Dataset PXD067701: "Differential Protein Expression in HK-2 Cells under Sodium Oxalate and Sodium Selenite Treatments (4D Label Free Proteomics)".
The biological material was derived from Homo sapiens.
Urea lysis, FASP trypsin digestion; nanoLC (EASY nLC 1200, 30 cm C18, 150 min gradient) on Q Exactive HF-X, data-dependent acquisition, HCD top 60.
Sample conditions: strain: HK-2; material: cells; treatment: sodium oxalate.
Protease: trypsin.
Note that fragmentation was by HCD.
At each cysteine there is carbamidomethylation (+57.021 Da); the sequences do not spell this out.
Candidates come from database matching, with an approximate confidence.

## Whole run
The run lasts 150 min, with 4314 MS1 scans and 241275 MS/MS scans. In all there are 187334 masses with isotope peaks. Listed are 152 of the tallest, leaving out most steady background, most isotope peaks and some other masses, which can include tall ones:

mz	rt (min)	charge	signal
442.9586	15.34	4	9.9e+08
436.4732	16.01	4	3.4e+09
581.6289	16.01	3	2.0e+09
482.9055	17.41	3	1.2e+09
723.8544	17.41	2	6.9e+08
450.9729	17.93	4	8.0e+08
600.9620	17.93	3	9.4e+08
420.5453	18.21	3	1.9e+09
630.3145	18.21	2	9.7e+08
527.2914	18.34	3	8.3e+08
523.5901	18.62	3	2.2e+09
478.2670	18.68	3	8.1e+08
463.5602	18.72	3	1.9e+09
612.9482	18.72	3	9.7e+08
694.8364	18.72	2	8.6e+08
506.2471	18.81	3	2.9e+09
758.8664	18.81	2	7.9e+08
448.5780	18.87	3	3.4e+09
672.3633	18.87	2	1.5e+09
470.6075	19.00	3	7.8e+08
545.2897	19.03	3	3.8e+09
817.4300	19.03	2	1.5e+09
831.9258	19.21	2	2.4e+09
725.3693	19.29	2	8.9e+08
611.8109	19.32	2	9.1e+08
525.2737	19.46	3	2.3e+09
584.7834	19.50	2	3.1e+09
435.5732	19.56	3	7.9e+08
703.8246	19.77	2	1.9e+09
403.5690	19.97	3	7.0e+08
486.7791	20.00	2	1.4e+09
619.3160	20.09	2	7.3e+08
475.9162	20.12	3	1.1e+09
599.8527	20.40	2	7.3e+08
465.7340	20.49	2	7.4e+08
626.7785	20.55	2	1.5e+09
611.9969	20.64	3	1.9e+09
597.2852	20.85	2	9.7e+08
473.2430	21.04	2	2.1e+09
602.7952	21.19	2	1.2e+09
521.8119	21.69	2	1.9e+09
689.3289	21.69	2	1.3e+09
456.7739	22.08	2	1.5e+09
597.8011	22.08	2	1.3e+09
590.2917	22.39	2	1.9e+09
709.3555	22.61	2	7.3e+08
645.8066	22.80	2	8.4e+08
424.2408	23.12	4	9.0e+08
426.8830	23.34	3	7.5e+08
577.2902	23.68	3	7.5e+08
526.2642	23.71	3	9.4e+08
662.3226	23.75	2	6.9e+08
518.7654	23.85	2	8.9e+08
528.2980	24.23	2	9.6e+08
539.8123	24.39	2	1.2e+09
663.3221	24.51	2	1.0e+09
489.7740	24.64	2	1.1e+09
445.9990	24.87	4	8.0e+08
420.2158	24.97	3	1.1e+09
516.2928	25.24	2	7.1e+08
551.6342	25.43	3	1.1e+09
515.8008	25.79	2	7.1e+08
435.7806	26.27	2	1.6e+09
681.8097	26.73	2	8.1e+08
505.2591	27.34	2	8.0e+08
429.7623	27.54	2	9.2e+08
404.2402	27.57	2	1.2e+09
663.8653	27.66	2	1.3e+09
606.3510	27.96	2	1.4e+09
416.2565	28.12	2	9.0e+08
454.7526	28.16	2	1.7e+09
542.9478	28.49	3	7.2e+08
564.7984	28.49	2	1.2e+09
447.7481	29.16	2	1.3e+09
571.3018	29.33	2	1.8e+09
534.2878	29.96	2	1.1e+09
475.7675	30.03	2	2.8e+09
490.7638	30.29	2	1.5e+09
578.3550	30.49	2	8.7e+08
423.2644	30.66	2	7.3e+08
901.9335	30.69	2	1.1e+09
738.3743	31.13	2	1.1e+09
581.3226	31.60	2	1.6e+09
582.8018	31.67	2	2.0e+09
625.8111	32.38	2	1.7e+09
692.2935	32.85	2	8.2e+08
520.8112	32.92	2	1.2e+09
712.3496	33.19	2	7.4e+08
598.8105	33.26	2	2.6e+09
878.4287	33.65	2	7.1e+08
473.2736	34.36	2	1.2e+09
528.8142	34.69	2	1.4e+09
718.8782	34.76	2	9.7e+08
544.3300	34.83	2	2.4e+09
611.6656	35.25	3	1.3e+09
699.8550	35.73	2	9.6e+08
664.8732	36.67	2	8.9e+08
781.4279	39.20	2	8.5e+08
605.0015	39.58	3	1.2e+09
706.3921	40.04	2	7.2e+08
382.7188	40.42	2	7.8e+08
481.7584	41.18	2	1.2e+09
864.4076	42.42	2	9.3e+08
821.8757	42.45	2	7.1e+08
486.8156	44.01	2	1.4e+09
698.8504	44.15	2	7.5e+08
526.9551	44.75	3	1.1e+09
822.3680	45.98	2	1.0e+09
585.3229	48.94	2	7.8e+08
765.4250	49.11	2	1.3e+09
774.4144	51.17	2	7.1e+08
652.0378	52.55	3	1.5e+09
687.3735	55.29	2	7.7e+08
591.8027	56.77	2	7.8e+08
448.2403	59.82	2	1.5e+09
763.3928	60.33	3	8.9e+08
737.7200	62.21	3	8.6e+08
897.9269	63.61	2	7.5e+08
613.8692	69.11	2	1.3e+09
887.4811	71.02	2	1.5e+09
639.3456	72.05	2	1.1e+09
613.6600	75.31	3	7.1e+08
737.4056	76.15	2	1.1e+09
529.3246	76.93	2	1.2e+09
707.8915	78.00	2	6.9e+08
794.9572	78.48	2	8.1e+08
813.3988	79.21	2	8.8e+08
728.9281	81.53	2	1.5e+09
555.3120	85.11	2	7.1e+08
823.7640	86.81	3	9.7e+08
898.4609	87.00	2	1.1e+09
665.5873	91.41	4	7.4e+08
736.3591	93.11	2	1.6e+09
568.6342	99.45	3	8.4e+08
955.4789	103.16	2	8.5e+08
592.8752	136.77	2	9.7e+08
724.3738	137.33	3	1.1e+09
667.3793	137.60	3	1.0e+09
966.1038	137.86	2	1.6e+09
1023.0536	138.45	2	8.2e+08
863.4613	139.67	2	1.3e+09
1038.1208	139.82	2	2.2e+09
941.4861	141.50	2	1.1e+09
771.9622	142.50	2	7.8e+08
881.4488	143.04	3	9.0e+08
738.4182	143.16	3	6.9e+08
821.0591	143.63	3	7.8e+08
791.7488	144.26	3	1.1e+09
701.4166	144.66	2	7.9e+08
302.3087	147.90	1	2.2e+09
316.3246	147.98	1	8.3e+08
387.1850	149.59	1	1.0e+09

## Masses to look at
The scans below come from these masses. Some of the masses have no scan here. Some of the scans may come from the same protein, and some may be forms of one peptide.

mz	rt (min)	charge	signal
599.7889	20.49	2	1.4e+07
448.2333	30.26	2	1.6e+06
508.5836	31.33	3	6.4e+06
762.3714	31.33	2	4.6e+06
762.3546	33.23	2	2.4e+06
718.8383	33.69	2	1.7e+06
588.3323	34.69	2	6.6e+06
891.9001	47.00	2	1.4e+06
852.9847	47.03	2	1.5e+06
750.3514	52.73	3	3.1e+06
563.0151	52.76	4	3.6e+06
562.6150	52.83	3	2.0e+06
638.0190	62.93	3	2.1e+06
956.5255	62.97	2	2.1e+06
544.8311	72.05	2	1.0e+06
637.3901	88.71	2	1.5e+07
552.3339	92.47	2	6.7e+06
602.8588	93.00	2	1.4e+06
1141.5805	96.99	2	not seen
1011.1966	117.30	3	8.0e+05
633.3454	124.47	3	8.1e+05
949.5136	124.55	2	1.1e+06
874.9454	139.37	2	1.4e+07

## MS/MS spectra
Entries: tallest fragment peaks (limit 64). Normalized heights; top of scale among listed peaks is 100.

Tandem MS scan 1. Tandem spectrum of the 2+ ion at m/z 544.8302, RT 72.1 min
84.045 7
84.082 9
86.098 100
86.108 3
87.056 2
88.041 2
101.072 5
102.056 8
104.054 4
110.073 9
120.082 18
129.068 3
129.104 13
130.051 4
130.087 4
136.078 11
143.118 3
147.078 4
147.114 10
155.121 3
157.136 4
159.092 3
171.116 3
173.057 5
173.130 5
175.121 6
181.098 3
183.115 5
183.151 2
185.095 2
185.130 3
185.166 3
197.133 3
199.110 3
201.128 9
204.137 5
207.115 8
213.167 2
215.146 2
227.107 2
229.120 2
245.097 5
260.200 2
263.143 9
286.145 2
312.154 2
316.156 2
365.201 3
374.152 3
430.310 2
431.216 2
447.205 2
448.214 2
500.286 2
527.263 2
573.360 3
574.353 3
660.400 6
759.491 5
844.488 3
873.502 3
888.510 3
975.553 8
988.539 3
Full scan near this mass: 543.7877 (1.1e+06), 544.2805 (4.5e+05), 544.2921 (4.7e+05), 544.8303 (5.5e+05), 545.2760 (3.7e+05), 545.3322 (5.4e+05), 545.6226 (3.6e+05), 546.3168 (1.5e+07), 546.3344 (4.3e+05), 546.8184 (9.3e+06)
Annotated peaks: 147.114 -> y1 +K, 260.200 -> y2 +L, 430.310 -> y4 +GL, 660.400 -> y6 +MV, 759.491 -> y7 +V, 888.510 -> y8 +E, 975.553 -> y9 +S, 201.128 -> b2 +IS, 129.104 -> y1-18, 130.087 -> y1-17, 183.115 -> b2-18, 312.154 -> b3-18, 173.130 -> a2, 143.118 -> int(GL-28), 171.116 -> int(GL), 229.120 -> int(EV), 84.045 -> imm(E-18), 84.082 -> imm(K-17), 86.098 -> imm(L/I), 102.056 -> imm(E), 104.054 -> imm(M)
Top hit: ISEVMVGLLK - 99%

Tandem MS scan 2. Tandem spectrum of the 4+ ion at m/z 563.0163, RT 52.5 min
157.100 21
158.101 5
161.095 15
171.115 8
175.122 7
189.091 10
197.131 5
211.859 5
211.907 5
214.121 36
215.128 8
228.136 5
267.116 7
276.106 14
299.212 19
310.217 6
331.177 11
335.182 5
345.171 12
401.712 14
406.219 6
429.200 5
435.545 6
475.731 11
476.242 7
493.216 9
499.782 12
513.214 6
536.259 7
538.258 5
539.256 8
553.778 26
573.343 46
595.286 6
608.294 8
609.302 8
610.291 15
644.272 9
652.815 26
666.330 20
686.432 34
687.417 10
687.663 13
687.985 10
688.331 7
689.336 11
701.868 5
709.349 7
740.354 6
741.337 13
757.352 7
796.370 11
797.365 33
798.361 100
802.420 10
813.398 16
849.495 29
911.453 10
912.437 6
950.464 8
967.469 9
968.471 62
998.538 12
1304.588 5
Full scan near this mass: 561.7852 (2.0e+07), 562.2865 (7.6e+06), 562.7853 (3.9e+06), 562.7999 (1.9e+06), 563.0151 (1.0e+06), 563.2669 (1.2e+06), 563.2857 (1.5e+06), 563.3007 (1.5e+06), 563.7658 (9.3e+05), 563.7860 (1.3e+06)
Annotated peaks: 175.122 -> y1 +R, 595.286 -> y5, 666.330 -> y6 +A, 813.398 -> y7 +F, 950.464 -> y8 +H, 475.731 -> y8^2, 1304.588 -> y12, 652.815 -> y12^2, 435.545 -> y12^3, 709.349 -> y13^2 +L, 687.663 -> y18^3, 189.091 -> b2 +TS, 796.370 -> y7-17, 161.095 -> a2
Top hit: TSPYDHMLPGAEHFAEYAGR - 90%

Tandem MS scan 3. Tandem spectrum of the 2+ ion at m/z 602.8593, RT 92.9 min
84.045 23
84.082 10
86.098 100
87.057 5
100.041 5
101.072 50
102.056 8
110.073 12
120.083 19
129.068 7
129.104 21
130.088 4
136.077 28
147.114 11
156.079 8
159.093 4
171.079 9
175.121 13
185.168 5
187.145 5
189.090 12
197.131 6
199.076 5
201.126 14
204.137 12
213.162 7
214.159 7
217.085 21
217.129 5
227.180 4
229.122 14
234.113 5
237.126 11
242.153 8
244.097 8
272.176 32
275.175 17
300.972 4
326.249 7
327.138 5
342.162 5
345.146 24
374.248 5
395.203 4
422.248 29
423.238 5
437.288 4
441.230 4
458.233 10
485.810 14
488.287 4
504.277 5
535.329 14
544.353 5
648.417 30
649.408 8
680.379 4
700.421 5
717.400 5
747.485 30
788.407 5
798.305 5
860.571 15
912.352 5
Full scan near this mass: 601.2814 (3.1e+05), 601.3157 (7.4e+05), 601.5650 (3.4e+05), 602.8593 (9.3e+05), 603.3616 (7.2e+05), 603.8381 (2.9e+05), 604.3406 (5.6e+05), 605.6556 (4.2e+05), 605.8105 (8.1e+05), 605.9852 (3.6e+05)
Annotated peaks: 147.114 -> y1 +K, 204.137 -> y2 +G, 275.175 -> y3 +A, 422.248 -> y4 +F, 535.329 -> y5 +I, 648.417 -> y6 +L, 747.485 -> y7 +V, 374.248 -> y7^2, 860.571 -> y8 +L, 217.085 -> b2 +TD, 345.146 -> b3 +Q, 458.233 -> b4 +L, 129.104 -> y1-18, 130.088 -> y1-17, 199.076 -> b2-18, 327.138 -> b3-18, 189.090 -> a2, 129.068 -> int(AG), 185.168 -> int(LV-28), 213.162 -> int(LV), 214.159 -> int(QL-28), 227.180 -> int(LI), 242.153 -> int(QL), 244.097 -> int(DQ), 326.249 -> int(LVL), 84.045 -> imm(Q-17), 84.082 -> imm(K-17), 86.098 -> imm(L/I), 101.072 -> imm(Q), 120.083 -> imm(F)
Top hit: TDQLVLIFAGK - 99%

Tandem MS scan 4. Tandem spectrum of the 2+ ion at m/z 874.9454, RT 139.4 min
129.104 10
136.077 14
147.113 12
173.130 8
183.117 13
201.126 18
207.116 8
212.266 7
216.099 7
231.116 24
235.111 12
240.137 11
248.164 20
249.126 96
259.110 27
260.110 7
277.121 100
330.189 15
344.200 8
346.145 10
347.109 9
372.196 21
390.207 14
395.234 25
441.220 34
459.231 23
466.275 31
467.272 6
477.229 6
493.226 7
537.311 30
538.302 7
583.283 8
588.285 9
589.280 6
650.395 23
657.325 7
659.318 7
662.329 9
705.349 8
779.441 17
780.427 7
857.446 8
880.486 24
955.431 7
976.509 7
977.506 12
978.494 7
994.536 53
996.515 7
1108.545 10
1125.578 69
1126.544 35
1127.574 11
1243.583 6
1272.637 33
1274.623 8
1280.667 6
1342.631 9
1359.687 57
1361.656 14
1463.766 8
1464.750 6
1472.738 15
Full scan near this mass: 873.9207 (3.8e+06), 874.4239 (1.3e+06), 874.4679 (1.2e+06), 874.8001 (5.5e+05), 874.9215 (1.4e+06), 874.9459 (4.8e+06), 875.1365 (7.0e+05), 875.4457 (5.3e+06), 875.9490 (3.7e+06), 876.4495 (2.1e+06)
Annotated peaks: 147.113 -> y1 +K, 248.164 -> y2 +T, 395.234 -> y3 +F, 466.275 -> y4 +A, 537.311 -> y5 +A, 650.395 -> y6 +L, 779.441 -> y7 +E, 880.486 -> y8 +T, 994.536 -> y9 +N, 1125.578 -> y10 +M, 1272.637 -> y11 +F, 1359.687 -> y12 +S, 277.121 -> b2 +EF, 390.207 -> b3 +L, 129.104 -> y1-18, 976.509 -> y9-18, 977.506 -> y9-17, 1108.545 -> y10-17, 1342.631 -> y12-17, 259.110 -> b2-18, 372.196 -> b3-18, 459.231 -> b4-18, 249.126 -> a2, 173.130 -> int(LS-28), 183.117 -> int(LS-18), 201.126 -> int(LS), 207.116 -> int(SF-28), 216.099 -> int(NT), 235.111 -> int(SF)
Top hit: EFLSFMNTELAAFTK - 99%

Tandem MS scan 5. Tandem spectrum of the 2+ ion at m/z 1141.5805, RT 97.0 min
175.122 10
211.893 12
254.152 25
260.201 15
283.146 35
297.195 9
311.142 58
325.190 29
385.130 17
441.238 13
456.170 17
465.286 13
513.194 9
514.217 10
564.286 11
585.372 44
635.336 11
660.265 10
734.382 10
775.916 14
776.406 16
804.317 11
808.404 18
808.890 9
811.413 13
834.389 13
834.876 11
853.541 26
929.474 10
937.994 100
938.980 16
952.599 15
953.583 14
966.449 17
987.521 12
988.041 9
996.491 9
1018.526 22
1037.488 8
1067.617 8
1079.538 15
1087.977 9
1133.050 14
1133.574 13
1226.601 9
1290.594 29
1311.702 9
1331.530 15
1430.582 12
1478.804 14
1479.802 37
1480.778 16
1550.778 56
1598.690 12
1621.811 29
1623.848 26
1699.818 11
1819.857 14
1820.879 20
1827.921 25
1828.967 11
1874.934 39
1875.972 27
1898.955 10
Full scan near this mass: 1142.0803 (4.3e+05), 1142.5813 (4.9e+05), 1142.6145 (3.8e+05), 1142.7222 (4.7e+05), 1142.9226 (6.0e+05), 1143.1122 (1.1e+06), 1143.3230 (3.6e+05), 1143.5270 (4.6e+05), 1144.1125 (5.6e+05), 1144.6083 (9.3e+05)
Annotated peaks: 175.122 -> y1 +R, 853.541 -> y8, 952.599 -> y9 +V, 1067.617 -> y10 +D, 1478.804 -> y14, 385.130 -> b3 +SCH, 456.170 -> b4 +A, 513.194 -> b5 +G, 660.265 -> b6 +F, 804.317 -> b8 +GS, 1133.050 -> prec-17^2
Top hit: SCHAGFGSPAGWDVPVGALIQR - 90%

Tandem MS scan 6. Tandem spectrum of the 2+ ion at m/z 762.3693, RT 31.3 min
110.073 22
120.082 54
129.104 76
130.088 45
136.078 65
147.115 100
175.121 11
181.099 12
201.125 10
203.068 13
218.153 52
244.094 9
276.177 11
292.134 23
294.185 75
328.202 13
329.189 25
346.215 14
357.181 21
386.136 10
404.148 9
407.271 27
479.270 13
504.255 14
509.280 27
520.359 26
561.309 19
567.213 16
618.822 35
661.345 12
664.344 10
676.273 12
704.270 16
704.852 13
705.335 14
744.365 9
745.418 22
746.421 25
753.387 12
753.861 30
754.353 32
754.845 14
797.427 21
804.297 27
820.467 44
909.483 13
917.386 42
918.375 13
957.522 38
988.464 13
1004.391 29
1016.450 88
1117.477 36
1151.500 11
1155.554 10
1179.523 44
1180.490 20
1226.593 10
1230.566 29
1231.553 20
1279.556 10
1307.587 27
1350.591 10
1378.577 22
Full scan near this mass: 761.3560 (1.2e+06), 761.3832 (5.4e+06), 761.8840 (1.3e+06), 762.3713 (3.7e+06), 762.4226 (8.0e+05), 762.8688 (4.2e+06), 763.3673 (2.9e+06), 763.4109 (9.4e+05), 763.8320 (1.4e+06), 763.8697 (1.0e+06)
Annotated peaks: 147.115 -> y1 +K, 294.185 -> y2 +F, 407.271 -> y3 +L, 520.359 -> y4 +L, 820.467 -> y7 +GQD, 957.522 -> y8 +H, 479.270 -> y8^2, 661.345 -> y11^2 +SNY, 704.852 -> y12^2 +S, 203.068 -> b2 +DS, 404.148 -> b4 +SN, 567.213 -> b5 +Y, 704.270 -> b6 +H, 1004.391 -> b9 +GQD, 1117.477 -> b10 +L, 1230.566 -> b11 +L, 129.104 -> y1-18, 130.088 -> y1-17, 276.177 -> y2-18, 745.418 -> y6-18, 746.421 -> y6-17, 386.136 -> b4-18, 676.273 -> a6, 753.861 -> prec-17^2, 244.094 -> int(QD), 357.181 -> int(QDL), 110.073 -> imm(H), 120.082 -> imm(F), 136.078 -> imm(Y)
Top hit: DSSNYHGQDLLFK - 99%

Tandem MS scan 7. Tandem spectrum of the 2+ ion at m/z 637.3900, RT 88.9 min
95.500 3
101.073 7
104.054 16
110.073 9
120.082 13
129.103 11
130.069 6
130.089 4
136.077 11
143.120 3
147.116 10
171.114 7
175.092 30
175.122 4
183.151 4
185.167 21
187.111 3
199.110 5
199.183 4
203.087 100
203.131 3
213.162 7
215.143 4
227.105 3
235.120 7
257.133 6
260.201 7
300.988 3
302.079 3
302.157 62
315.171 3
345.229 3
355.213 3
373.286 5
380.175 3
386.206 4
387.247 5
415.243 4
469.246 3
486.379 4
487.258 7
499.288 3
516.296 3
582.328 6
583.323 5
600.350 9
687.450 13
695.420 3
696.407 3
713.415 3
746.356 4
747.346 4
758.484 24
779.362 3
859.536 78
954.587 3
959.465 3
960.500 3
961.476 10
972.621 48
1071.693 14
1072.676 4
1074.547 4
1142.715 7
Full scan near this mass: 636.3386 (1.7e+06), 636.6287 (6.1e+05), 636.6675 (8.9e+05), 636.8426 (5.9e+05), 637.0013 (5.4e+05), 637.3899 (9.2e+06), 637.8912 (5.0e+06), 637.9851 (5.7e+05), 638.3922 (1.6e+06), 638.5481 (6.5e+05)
Annotated peaks: none made
Top hit: no peptide assigned

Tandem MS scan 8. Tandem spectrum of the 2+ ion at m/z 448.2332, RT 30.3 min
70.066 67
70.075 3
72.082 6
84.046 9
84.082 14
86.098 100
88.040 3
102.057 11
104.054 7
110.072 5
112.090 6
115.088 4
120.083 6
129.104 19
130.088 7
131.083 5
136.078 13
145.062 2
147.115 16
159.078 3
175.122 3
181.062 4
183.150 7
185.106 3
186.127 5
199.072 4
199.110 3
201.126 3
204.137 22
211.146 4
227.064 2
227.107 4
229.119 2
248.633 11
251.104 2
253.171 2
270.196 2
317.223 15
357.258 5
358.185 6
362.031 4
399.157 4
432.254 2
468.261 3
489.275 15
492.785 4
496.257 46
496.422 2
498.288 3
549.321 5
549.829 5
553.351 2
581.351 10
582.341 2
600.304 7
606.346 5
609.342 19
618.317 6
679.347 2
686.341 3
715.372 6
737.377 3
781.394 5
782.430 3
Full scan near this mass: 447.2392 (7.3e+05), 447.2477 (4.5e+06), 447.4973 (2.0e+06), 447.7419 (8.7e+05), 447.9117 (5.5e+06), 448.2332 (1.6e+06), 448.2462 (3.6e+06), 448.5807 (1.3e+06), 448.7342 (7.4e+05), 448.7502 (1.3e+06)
Annotated peaks: 175.122 -> y1 +R, 549.321 -> y4 +FLN, 606.346 -> y5 +G, 737.377 -> y6 +M, 159.078 -> b2 +SA, 131.083 -> a2, 86.098 -> imm(L/I), 104.054 -> imm(M), 112.090 -> imm(R-17), 120.083 -> imm(F)
Top hit: SAMGFLNR - 40%

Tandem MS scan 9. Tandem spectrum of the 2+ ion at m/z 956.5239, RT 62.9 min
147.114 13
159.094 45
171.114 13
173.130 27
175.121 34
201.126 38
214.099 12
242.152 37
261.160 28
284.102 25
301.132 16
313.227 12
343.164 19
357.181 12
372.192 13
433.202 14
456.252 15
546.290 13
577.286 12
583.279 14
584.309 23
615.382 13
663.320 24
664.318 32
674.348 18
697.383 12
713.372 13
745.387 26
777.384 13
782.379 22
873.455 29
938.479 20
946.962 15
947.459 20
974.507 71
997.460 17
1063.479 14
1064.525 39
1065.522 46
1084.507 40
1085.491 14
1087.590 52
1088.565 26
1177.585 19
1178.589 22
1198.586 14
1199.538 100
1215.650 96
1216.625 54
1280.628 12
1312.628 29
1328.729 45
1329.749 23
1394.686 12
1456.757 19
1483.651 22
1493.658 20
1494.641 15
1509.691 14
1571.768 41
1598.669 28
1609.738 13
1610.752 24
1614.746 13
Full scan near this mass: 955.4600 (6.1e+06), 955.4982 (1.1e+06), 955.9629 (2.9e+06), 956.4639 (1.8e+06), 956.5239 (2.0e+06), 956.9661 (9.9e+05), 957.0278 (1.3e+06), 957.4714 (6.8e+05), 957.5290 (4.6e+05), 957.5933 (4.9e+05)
Annotated peaks: 175.121 -> y1 +R, 433.202 -> y3 +EE, 546.290 -> y4 +L, 674.348 -> y5 +Q, 745.387 -> y6 +A, 873.455 -> y7 +Q, 974.507 -> y8 +T, 1087.590 -> y9 +L, 1215.650 -> y10 +Q, 1328.729 -> y11 +I, 1456.757 -> y12 +Q, 171.114 -> b2 +IG, 242.152 -> b3 +A, 456.252 -> b5 +VD, 584.309 -> b6 +Q, 697.383 -> b7 +I, 1198.586 -> y10-17, 777.384 -> y13-18^2, 343.164 -> int(VDQ), 357.181 -> int(DQI)
Top hit: IGAVDQIQLTQAQLEER - 99%

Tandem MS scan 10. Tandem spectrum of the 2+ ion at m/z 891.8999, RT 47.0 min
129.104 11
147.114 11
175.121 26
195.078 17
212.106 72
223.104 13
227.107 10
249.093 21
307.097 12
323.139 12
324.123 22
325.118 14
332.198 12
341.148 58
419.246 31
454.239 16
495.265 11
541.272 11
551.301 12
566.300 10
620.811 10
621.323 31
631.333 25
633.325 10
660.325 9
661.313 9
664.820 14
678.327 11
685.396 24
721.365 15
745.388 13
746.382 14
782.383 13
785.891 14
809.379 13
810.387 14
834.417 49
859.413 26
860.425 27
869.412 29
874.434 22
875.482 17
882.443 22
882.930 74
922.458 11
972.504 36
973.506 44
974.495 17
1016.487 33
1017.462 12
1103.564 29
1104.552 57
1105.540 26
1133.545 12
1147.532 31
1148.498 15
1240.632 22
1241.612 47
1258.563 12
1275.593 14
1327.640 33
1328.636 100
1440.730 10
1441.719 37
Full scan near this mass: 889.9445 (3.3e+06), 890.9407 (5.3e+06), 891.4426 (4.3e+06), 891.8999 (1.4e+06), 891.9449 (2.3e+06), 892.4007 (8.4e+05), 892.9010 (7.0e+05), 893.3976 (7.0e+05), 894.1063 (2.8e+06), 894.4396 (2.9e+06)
Annotated peaks: 147.114 -> y1 +K, 332.198 -> y3 +GQ, 495.265 -> y4 +Y, 566.300 -> y5 +A, 782.383 -> y7 +SE, 869.412 -> y8 +S, 1016.487 -> y9 +F, 1147.532 -> y10 +M, 1275.593 -> y11 +Q, 129.104 -> y1-18, 678.327 -> y6-17, 1258.563 -> y11-17
Top hit: EGSSFQMFSSEAYGQK - 90%

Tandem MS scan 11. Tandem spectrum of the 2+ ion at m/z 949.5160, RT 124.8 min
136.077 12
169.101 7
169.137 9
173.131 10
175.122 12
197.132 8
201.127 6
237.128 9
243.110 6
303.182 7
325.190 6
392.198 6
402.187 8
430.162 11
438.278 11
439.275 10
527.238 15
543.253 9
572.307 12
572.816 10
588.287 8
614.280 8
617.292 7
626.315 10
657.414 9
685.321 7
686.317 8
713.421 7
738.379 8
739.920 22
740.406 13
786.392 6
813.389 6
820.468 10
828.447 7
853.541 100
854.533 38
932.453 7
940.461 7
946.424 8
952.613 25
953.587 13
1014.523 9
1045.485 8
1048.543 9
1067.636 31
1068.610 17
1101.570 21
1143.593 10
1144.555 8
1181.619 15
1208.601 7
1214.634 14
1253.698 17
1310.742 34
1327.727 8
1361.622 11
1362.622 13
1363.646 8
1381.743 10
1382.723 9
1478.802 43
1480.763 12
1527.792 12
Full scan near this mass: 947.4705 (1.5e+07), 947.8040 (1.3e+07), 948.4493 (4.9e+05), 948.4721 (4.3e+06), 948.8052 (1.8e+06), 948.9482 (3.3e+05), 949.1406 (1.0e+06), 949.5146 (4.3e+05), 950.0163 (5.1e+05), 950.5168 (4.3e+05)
Relative to scan 5, this peptide measures about 384.13 Da lighter. Shared peaks include scan 5's y1, y8, y9, y10 and y14.
Annotated peaks: 175.122 -> y1 +R, 303.182 -> y2 +Q, 657.414 -> y6, 853.541 -> y8 +PV, 952.613 -> y9 +V, 1067.636 -> y10 +D, 1253.698 -> y11 +W, 1310.742 -> y12 +G, 1478.802 -> y14 +PA, 739.920 -> y14^2, 588.287 -> b7, 946.424 -> b10 +GWD, 1045.485 -> b11 +V, 402.187 -> b5-18, 813.389 -> b9-18, 325.190 -> int(PVGA), 438.278 -> int(PVGAL)
Top hit: AGFGSPAGWDVPVGALIQR - 99%

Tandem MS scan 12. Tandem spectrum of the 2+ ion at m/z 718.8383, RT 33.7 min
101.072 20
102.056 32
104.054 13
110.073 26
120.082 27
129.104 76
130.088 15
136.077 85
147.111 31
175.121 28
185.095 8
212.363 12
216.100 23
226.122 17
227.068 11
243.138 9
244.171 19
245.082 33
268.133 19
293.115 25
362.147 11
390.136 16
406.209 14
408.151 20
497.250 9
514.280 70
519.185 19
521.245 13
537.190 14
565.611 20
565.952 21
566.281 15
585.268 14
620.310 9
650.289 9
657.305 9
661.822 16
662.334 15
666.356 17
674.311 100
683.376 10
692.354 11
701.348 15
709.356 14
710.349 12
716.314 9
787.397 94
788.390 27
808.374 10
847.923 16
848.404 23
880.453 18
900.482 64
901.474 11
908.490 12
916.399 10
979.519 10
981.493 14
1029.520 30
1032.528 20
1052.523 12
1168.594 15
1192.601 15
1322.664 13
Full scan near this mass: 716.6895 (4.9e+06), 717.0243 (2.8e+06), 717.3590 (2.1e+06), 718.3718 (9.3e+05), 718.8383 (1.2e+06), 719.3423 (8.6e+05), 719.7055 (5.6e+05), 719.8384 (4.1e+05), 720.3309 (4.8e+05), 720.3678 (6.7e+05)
Annotated peaks: 175.121 -> y1 +R, 514.280 -> y5, 674.311 -> y6 +C, 787.397 -> y7 +L, 900.482 -> y8 +L, 1029.520 -> y9 +E, 1192.601 -> y10 +Y, 245.082 -> b2 +ED, 537.190 -> b4 +YE, 497.250 -> y5-17, 227.068 -> b2-18, 390.136 -> b3-18, 102.056 -> a1, 243.138 -> int(EL), 293.115 -> int(YE), 136.077 -> imm(Y)
Top hit: EDYELLCPNGAR - 99%

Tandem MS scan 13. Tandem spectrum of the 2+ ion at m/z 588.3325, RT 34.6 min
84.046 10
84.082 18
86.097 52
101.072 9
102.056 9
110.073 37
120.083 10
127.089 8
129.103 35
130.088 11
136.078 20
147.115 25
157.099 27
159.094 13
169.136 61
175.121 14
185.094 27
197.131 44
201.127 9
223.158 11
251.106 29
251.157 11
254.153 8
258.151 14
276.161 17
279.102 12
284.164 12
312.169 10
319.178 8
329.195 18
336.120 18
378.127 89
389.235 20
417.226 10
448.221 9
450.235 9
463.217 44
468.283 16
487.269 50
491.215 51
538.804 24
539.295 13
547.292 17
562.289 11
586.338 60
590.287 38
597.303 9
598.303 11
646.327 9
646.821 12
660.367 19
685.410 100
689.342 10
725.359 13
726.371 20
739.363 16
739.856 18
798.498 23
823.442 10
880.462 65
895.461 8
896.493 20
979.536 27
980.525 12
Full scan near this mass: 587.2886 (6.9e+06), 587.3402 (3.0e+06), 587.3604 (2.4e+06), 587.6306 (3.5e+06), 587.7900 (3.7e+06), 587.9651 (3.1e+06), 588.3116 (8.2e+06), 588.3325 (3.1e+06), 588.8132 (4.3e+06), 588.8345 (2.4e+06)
Annotated peaks: 175.121 -> y1 +R, 319.178 -> y3 +SG, 448.221 -> y4 +E, 547.292 -> y5 +V, 823.442 -> y7 +YL, 880.462 -> y8 +G, 979.536 -> y9 +V, 538.804 -> y10^2 +P, 197.131 -> b2 +VP, 169.136 -> a2, 254.153 -> int(PVG), 84.046 -> imm(E-18), 86.097 -> imm(L/I), 102.056 -> imm(E), 136.078 -> imm(Y)
Top hit: VPVGYLVESGR - 99%

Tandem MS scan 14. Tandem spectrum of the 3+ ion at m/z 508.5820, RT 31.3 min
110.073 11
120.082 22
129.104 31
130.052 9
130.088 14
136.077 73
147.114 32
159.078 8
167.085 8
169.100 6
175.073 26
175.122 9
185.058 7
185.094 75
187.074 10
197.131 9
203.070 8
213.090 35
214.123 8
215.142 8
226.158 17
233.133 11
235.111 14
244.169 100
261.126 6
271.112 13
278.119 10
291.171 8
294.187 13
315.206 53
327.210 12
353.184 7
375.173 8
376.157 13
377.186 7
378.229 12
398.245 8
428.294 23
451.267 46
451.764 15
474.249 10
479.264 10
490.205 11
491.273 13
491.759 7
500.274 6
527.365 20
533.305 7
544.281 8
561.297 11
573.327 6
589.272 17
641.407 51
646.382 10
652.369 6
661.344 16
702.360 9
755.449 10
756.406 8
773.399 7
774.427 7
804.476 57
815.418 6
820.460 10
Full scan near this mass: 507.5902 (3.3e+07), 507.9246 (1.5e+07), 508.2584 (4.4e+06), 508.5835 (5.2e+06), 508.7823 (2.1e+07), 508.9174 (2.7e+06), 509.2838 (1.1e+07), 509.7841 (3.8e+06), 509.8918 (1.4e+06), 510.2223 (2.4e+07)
Same neutral mass as scan 6, at another charge and at about the same time. Shared peaks include that scan's b2, y1, y2, y7, y8^2 and y11^2.
Annotated peaks: 147.114 -> y1 +K, 294.187 -> y2 +F, 820.460 -> y7, 479.264 -> y8^2 +H, 661.344 -> y11^2 +SNY, 203.070 -> b2 +DS, 129.104 -> y1-18, 130.088 -> y1-17, 185.058 -> b2-18, 175.073 -> a2, 110.073 -> imm(H), 120.082 -> imm(F), 136.077 -> imm(Y)
Top hit: DSSNYHGQDLLFK - 75%

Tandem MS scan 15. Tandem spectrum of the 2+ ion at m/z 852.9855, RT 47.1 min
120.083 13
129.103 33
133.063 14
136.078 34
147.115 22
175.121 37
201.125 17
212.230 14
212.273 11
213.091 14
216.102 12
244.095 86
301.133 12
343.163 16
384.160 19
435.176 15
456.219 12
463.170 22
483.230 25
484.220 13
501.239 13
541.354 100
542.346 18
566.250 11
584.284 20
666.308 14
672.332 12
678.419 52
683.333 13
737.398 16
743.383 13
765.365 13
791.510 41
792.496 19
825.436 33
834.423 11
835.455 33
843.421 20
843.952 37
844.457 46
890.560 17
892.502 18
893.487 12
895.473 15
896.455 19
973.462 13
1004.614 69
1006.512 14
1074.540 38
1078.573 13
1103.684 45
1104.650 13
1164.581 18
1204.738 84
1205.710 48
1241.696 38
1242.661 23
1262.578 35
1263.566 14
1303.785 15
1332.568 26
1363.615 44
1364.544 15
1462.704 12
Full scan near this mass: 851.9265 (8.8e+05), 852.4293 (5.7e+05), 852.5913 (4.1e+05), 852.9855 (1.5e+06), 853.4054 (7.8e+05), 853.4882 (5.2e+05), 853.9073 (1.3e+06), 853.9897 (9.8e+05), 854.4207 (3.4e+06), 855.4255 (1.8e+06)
Annotated peaks: 175.121 -> y1 +R, 541.354 -> y5, 678.419 -> y6 +H, 791.510 -> y7 +L, 890.560 -> y8 +V, 1004.614 -> y9 +N, 1103.684 -> y10 +V, 1204.738 -> y11 +T, 1303.785 -> y12 +V, 501.239 -> b5, 384.160 -> b4-18, 483.230 -> b5-18, 584.284 -> b6-18, 683.333 -> b7-18, 896.455 -> b9-18, 844.457 -> prec-17^2
Top hit: EGTNVTVNVLHPGIVR - 90%

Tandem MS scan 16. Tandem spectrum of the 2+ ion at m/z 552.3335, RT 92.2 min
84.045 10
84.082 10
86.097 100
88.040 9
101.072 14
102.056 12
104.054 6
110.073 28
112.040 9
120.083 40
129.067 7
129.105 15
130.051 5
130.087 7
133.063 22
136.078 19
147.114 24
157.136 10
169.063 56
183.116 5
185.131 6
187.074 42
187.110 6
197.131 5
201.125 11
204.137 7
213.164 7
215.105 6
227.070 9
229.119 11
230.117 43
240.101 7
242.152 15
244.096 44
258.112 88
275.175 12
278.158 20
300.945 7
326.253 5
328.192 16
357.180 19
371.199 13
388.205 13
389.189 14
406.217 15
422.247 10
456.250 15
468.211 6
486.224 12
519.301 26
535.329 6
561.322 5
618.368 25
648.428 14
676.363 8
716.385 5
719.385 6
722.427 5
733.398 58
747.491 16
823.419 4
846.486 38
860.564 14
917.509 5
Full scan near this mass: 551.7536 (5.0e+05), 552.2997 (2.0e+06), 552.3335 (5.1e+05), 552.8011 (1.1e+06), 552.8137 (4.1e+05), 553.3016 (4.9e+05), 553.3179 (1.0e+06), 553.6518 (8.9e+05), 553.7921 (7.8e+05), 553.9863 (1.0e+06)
Compared with scan 3, this peptide measures about 101.05 Da lighter. Recurring here: scan 3's y1, y2, y3, y4, y5, y7 and y8. Shifted by that mass: that scan's b3 to 244.096 (b2 here), b4 to 357.180 (b3 here).
Annotated peaks: 147.114 -> y1 +K, 204.137 -> y2 +G, 275.175 -> y3 +A, 422.247 -> y4 +F, 535.329 -> y5 +I, 747.491 -> y7 +VL, 860.564 -> y8 +L, 244.096 -> b2 +DQ, 357.180 -> b3 +L, 456.250 -> b4 +V, 129.105 -> y1-18, 130.087 -> y1-17, 187.110 -> y2-17, 227.070 -> b2-17, 88.040 -> a1, 84.045 -> imm(Q-17), 84.082 -> imm(K-17), 86.097 -> imm(L/I), 101.072 -> imm(Q), 120.083 -> imm(F)
Top hit: DQLVLIFAGK - 99%

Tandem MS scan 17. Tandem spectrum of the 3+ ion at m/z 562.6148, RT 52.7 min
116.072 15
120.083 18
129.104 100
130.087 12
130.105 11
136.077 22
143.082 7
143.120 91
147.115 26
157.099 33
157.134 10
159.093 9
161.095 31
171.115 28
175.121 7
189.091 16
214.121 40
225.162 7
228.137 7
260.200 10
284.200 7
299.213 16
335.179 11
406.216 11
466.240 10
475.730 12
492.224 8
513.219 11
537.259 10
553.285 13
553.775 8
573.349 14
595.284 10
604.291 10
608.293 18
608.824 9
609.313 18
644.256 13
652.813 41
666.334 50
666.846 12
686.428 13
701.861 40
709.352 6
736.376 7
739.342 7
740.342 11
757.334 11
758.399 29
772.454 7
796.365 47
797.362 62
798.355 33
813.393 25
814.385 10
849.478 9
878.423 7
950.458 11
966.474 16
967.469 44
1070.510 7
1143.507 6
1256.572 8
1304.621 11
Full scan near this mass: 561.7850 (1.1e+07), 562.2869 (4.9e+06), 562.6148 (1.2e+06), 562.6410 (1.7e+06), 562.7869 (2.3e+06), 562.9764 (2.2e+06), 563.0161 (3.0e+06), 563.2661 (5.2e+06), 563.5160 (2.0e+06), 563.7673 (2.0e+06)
Against scan 2, this peptide measures about 563.21 Da lighter. Recurring here: that scan's y1, y5, y6, y7, y8, y8^2, y12^2 and y13^2.
Annotated peaks: 175.121 -> y1 +R, 466.240 -> y4 +YAG, 595.284 -> y5 +E, 666.334 -> y6 +A, 813.393 -> y7 +F, 950.458 -> y8 +H, 475.730 -> y8^2, 604.291 -> y11^2 +GAE, 1304.621 -> y12 +P, 652.813 -> y12^2, 709.352 -> y13^2 +L, 796.365 -> y7-17, 537.259 -> b10-18^2, 120.083 -> imm(F), 136.077 -> imm(Y)
Top hit: HMLPGAEHFAEYAGR - 90%

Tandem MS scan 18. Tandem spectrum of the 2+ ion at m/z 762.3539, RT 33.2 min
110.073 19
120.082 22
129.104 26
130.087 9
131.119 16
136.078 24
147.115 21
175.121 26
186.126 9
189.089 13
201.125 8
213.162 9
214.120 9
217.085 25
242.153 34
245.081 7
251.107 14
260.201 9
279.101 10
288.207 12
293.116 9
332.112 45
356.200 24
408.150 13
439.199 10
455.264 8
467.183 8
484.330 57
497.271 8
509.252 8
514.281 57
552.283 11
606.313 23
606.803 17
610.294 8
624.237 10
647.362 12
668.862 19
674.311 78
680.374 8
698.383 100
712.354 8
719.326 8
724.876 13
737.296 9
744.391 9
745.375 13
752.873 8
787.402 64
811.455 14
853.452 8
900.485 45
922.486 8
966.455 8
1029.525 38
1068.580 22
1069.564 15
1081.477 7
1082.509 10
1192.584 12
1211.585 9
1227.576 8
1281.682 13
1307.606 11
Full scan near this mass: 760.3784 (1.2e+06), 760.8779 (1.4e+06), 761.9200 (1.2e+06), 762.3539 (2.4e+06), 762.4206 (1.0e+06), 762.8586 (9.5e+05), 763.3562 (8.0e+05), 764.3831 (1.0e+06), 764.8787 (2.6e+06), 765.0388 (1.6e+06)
Against scan 12, this peptide measures about 87.03 Da heavier. Recurring here: scan 12's y1, y5, y6, y7, y8, y9 and y10. Shifted by that mass: scan 12's b2 to 332.112 (b3 here).
Annotated peaks: 175.121 -> y1 +R, 514.281 -> y5, 674.311 -> y6 +C, 787.402 -> y7 +L, 900.485 -> y8 +L, 1029.525 -> y9 +E, 1192.584 -> y10 +Y, 1307.606 -> y11 +D, 217.085 -> b2 +SE, 332.112 -> b3 +D, 737.296 -> b6 +YEL, 189.089 -> a2, 136.078 -> imm(Y)
Top hit: SEDYELLCPNGAR - 99%

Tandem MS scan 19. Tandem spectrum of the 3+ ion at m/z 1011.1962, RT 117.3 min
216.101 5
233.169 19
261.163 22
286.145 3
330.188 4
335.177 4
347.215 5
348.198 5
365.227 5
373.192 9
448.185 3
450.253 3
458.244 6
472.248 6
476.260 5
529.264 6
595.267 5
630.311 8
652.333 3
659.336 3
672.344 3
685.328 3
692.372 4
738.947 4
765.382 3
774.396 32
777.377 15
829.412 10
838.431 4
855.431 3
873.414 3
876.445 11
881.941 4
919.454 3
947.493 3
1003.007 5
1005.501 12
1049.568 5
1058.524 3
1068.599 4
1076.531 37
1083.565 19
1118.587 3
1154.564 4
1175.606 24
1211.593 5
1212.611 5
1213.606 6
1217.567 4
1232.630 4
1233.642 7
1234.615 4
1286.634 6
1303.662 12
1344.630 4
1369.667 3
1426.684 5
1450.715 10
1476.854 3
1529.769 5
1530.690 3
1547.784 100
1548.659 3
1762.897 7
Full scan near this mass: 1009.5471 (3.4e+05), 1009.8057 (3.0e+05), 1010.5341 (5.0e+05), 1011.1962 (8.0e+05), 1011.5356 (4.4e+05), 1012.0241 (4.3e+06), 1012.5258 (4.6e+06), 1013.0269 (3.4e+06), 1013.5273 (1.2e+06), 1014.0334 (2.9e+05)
Annotated peaks: 450.253 -> y4, 692.372 -> y6 +LE, 1118.587 -> y10, 1232.630 -> y11 +N, 1049.568 -> b9, 1212.611 -> b10 +Y, 286.145 -> b5-18^2, 1213.606 -> b10 M+1, 1233.642 -> y11 M+1
Top hit: KYPEAVYVVYTGDVN[Deamidated]VNGQQILEGAFR selected as M+1 - 40%; else KYPEAVYVVYTGDVNVN[Deamidated]GQQILEGAFR selected as M+1 - 5%

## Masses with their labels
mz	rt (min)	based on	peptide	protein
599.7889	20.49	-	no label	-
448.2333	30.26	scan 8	SAMGFLNR (only a guess)	UBQLN1, if the peptide is right
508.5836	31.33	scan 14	DSSNYHGQDLLFK (uncertain)	MELTF, if the peptide is right
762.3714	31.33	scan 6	DSSNYHGQDLLFK	MELTF
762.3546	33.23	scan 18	SEDYELLCPNGAR	MELTF
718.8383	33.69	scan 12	EDYELLCPNGAR	MELTF
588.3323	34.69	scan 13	VPVGYLVESGR	MELTF
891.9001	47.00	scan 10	EGSSFQMFSSEAYGQK	MELTF
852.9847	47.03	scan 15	EGTNVTVNVLHPGIVR	RDH14
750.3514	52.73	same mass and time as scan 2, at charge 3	TSPYDHMLPGAEHFAEYAGR	MPST
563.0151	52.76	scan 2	TSPYDHMLPGAEHFAEYAGR	MPST
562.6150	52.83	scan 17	HMLPGAEHFAEYAGR	MPST
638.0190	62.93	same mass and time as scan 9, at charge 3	IGAVDQIQLTQAQLEER	CAVIN1
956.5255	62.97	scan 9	IGAVDQIQLTQAQLEER	CAVIN1
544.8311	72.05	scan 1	ISEVMVGLLK	RDH14
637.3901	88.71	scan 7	no label	-
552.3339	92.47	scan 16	DQLVLIFAGK	UBQLN1 (or a close relative)
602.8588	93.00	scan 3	TDQLVLIFAGK	UBQLN1 (or a close relative)
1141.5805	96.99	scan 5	SCHAGFGSPAGWDVPVGALIQR	MELTF
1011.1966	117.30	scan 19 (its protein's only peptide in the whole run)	KYPEAVYVVYTGDVN[Deamidated]VNGQQILEGAFR selected as M+1 (only a guess)	ALG11, if the peptide is right (rests on one peptide)
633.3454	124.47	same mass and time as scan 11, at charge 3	AGFGSPAGWDVPVGALIQR	MELTF
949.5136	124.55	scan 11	AGFGSPAGWDVPVGALIQR	MELTF
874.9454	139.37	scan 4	EFLSFMNTELAAFTK	S100A11

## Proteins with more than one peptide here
- Scans 1 and 15: 2 peptides of Retinol dehydrogenase 14 (RDH14, Q9HBH5). These scans cover residues 236-251 and 327-336 of its 336 residues.
- Scans 2 and 17: 2 peptides of 3-mercaptopyruvate sulfurtransferase (MPST, P25325). These scans cover residues 69-88 of its 297 residues.
- Scans 3 and 16: 2 peptides of Ubiquilin-1 (UBQLN1, Q9UMX0). These scans cover residues 73-83 of its 589 residues. Each could also come from a close relative. Scan 8 may belong here too.
- Scans 5, 6, 10, 11, 12, 13 and 18: 7 peptides of Melanotransferrin (MELTF, P08582). These scans cover residues 142-152, 306-321, 475-496, 596-608 and 662-674 of its 738 residues. Scan 14 may belong here too.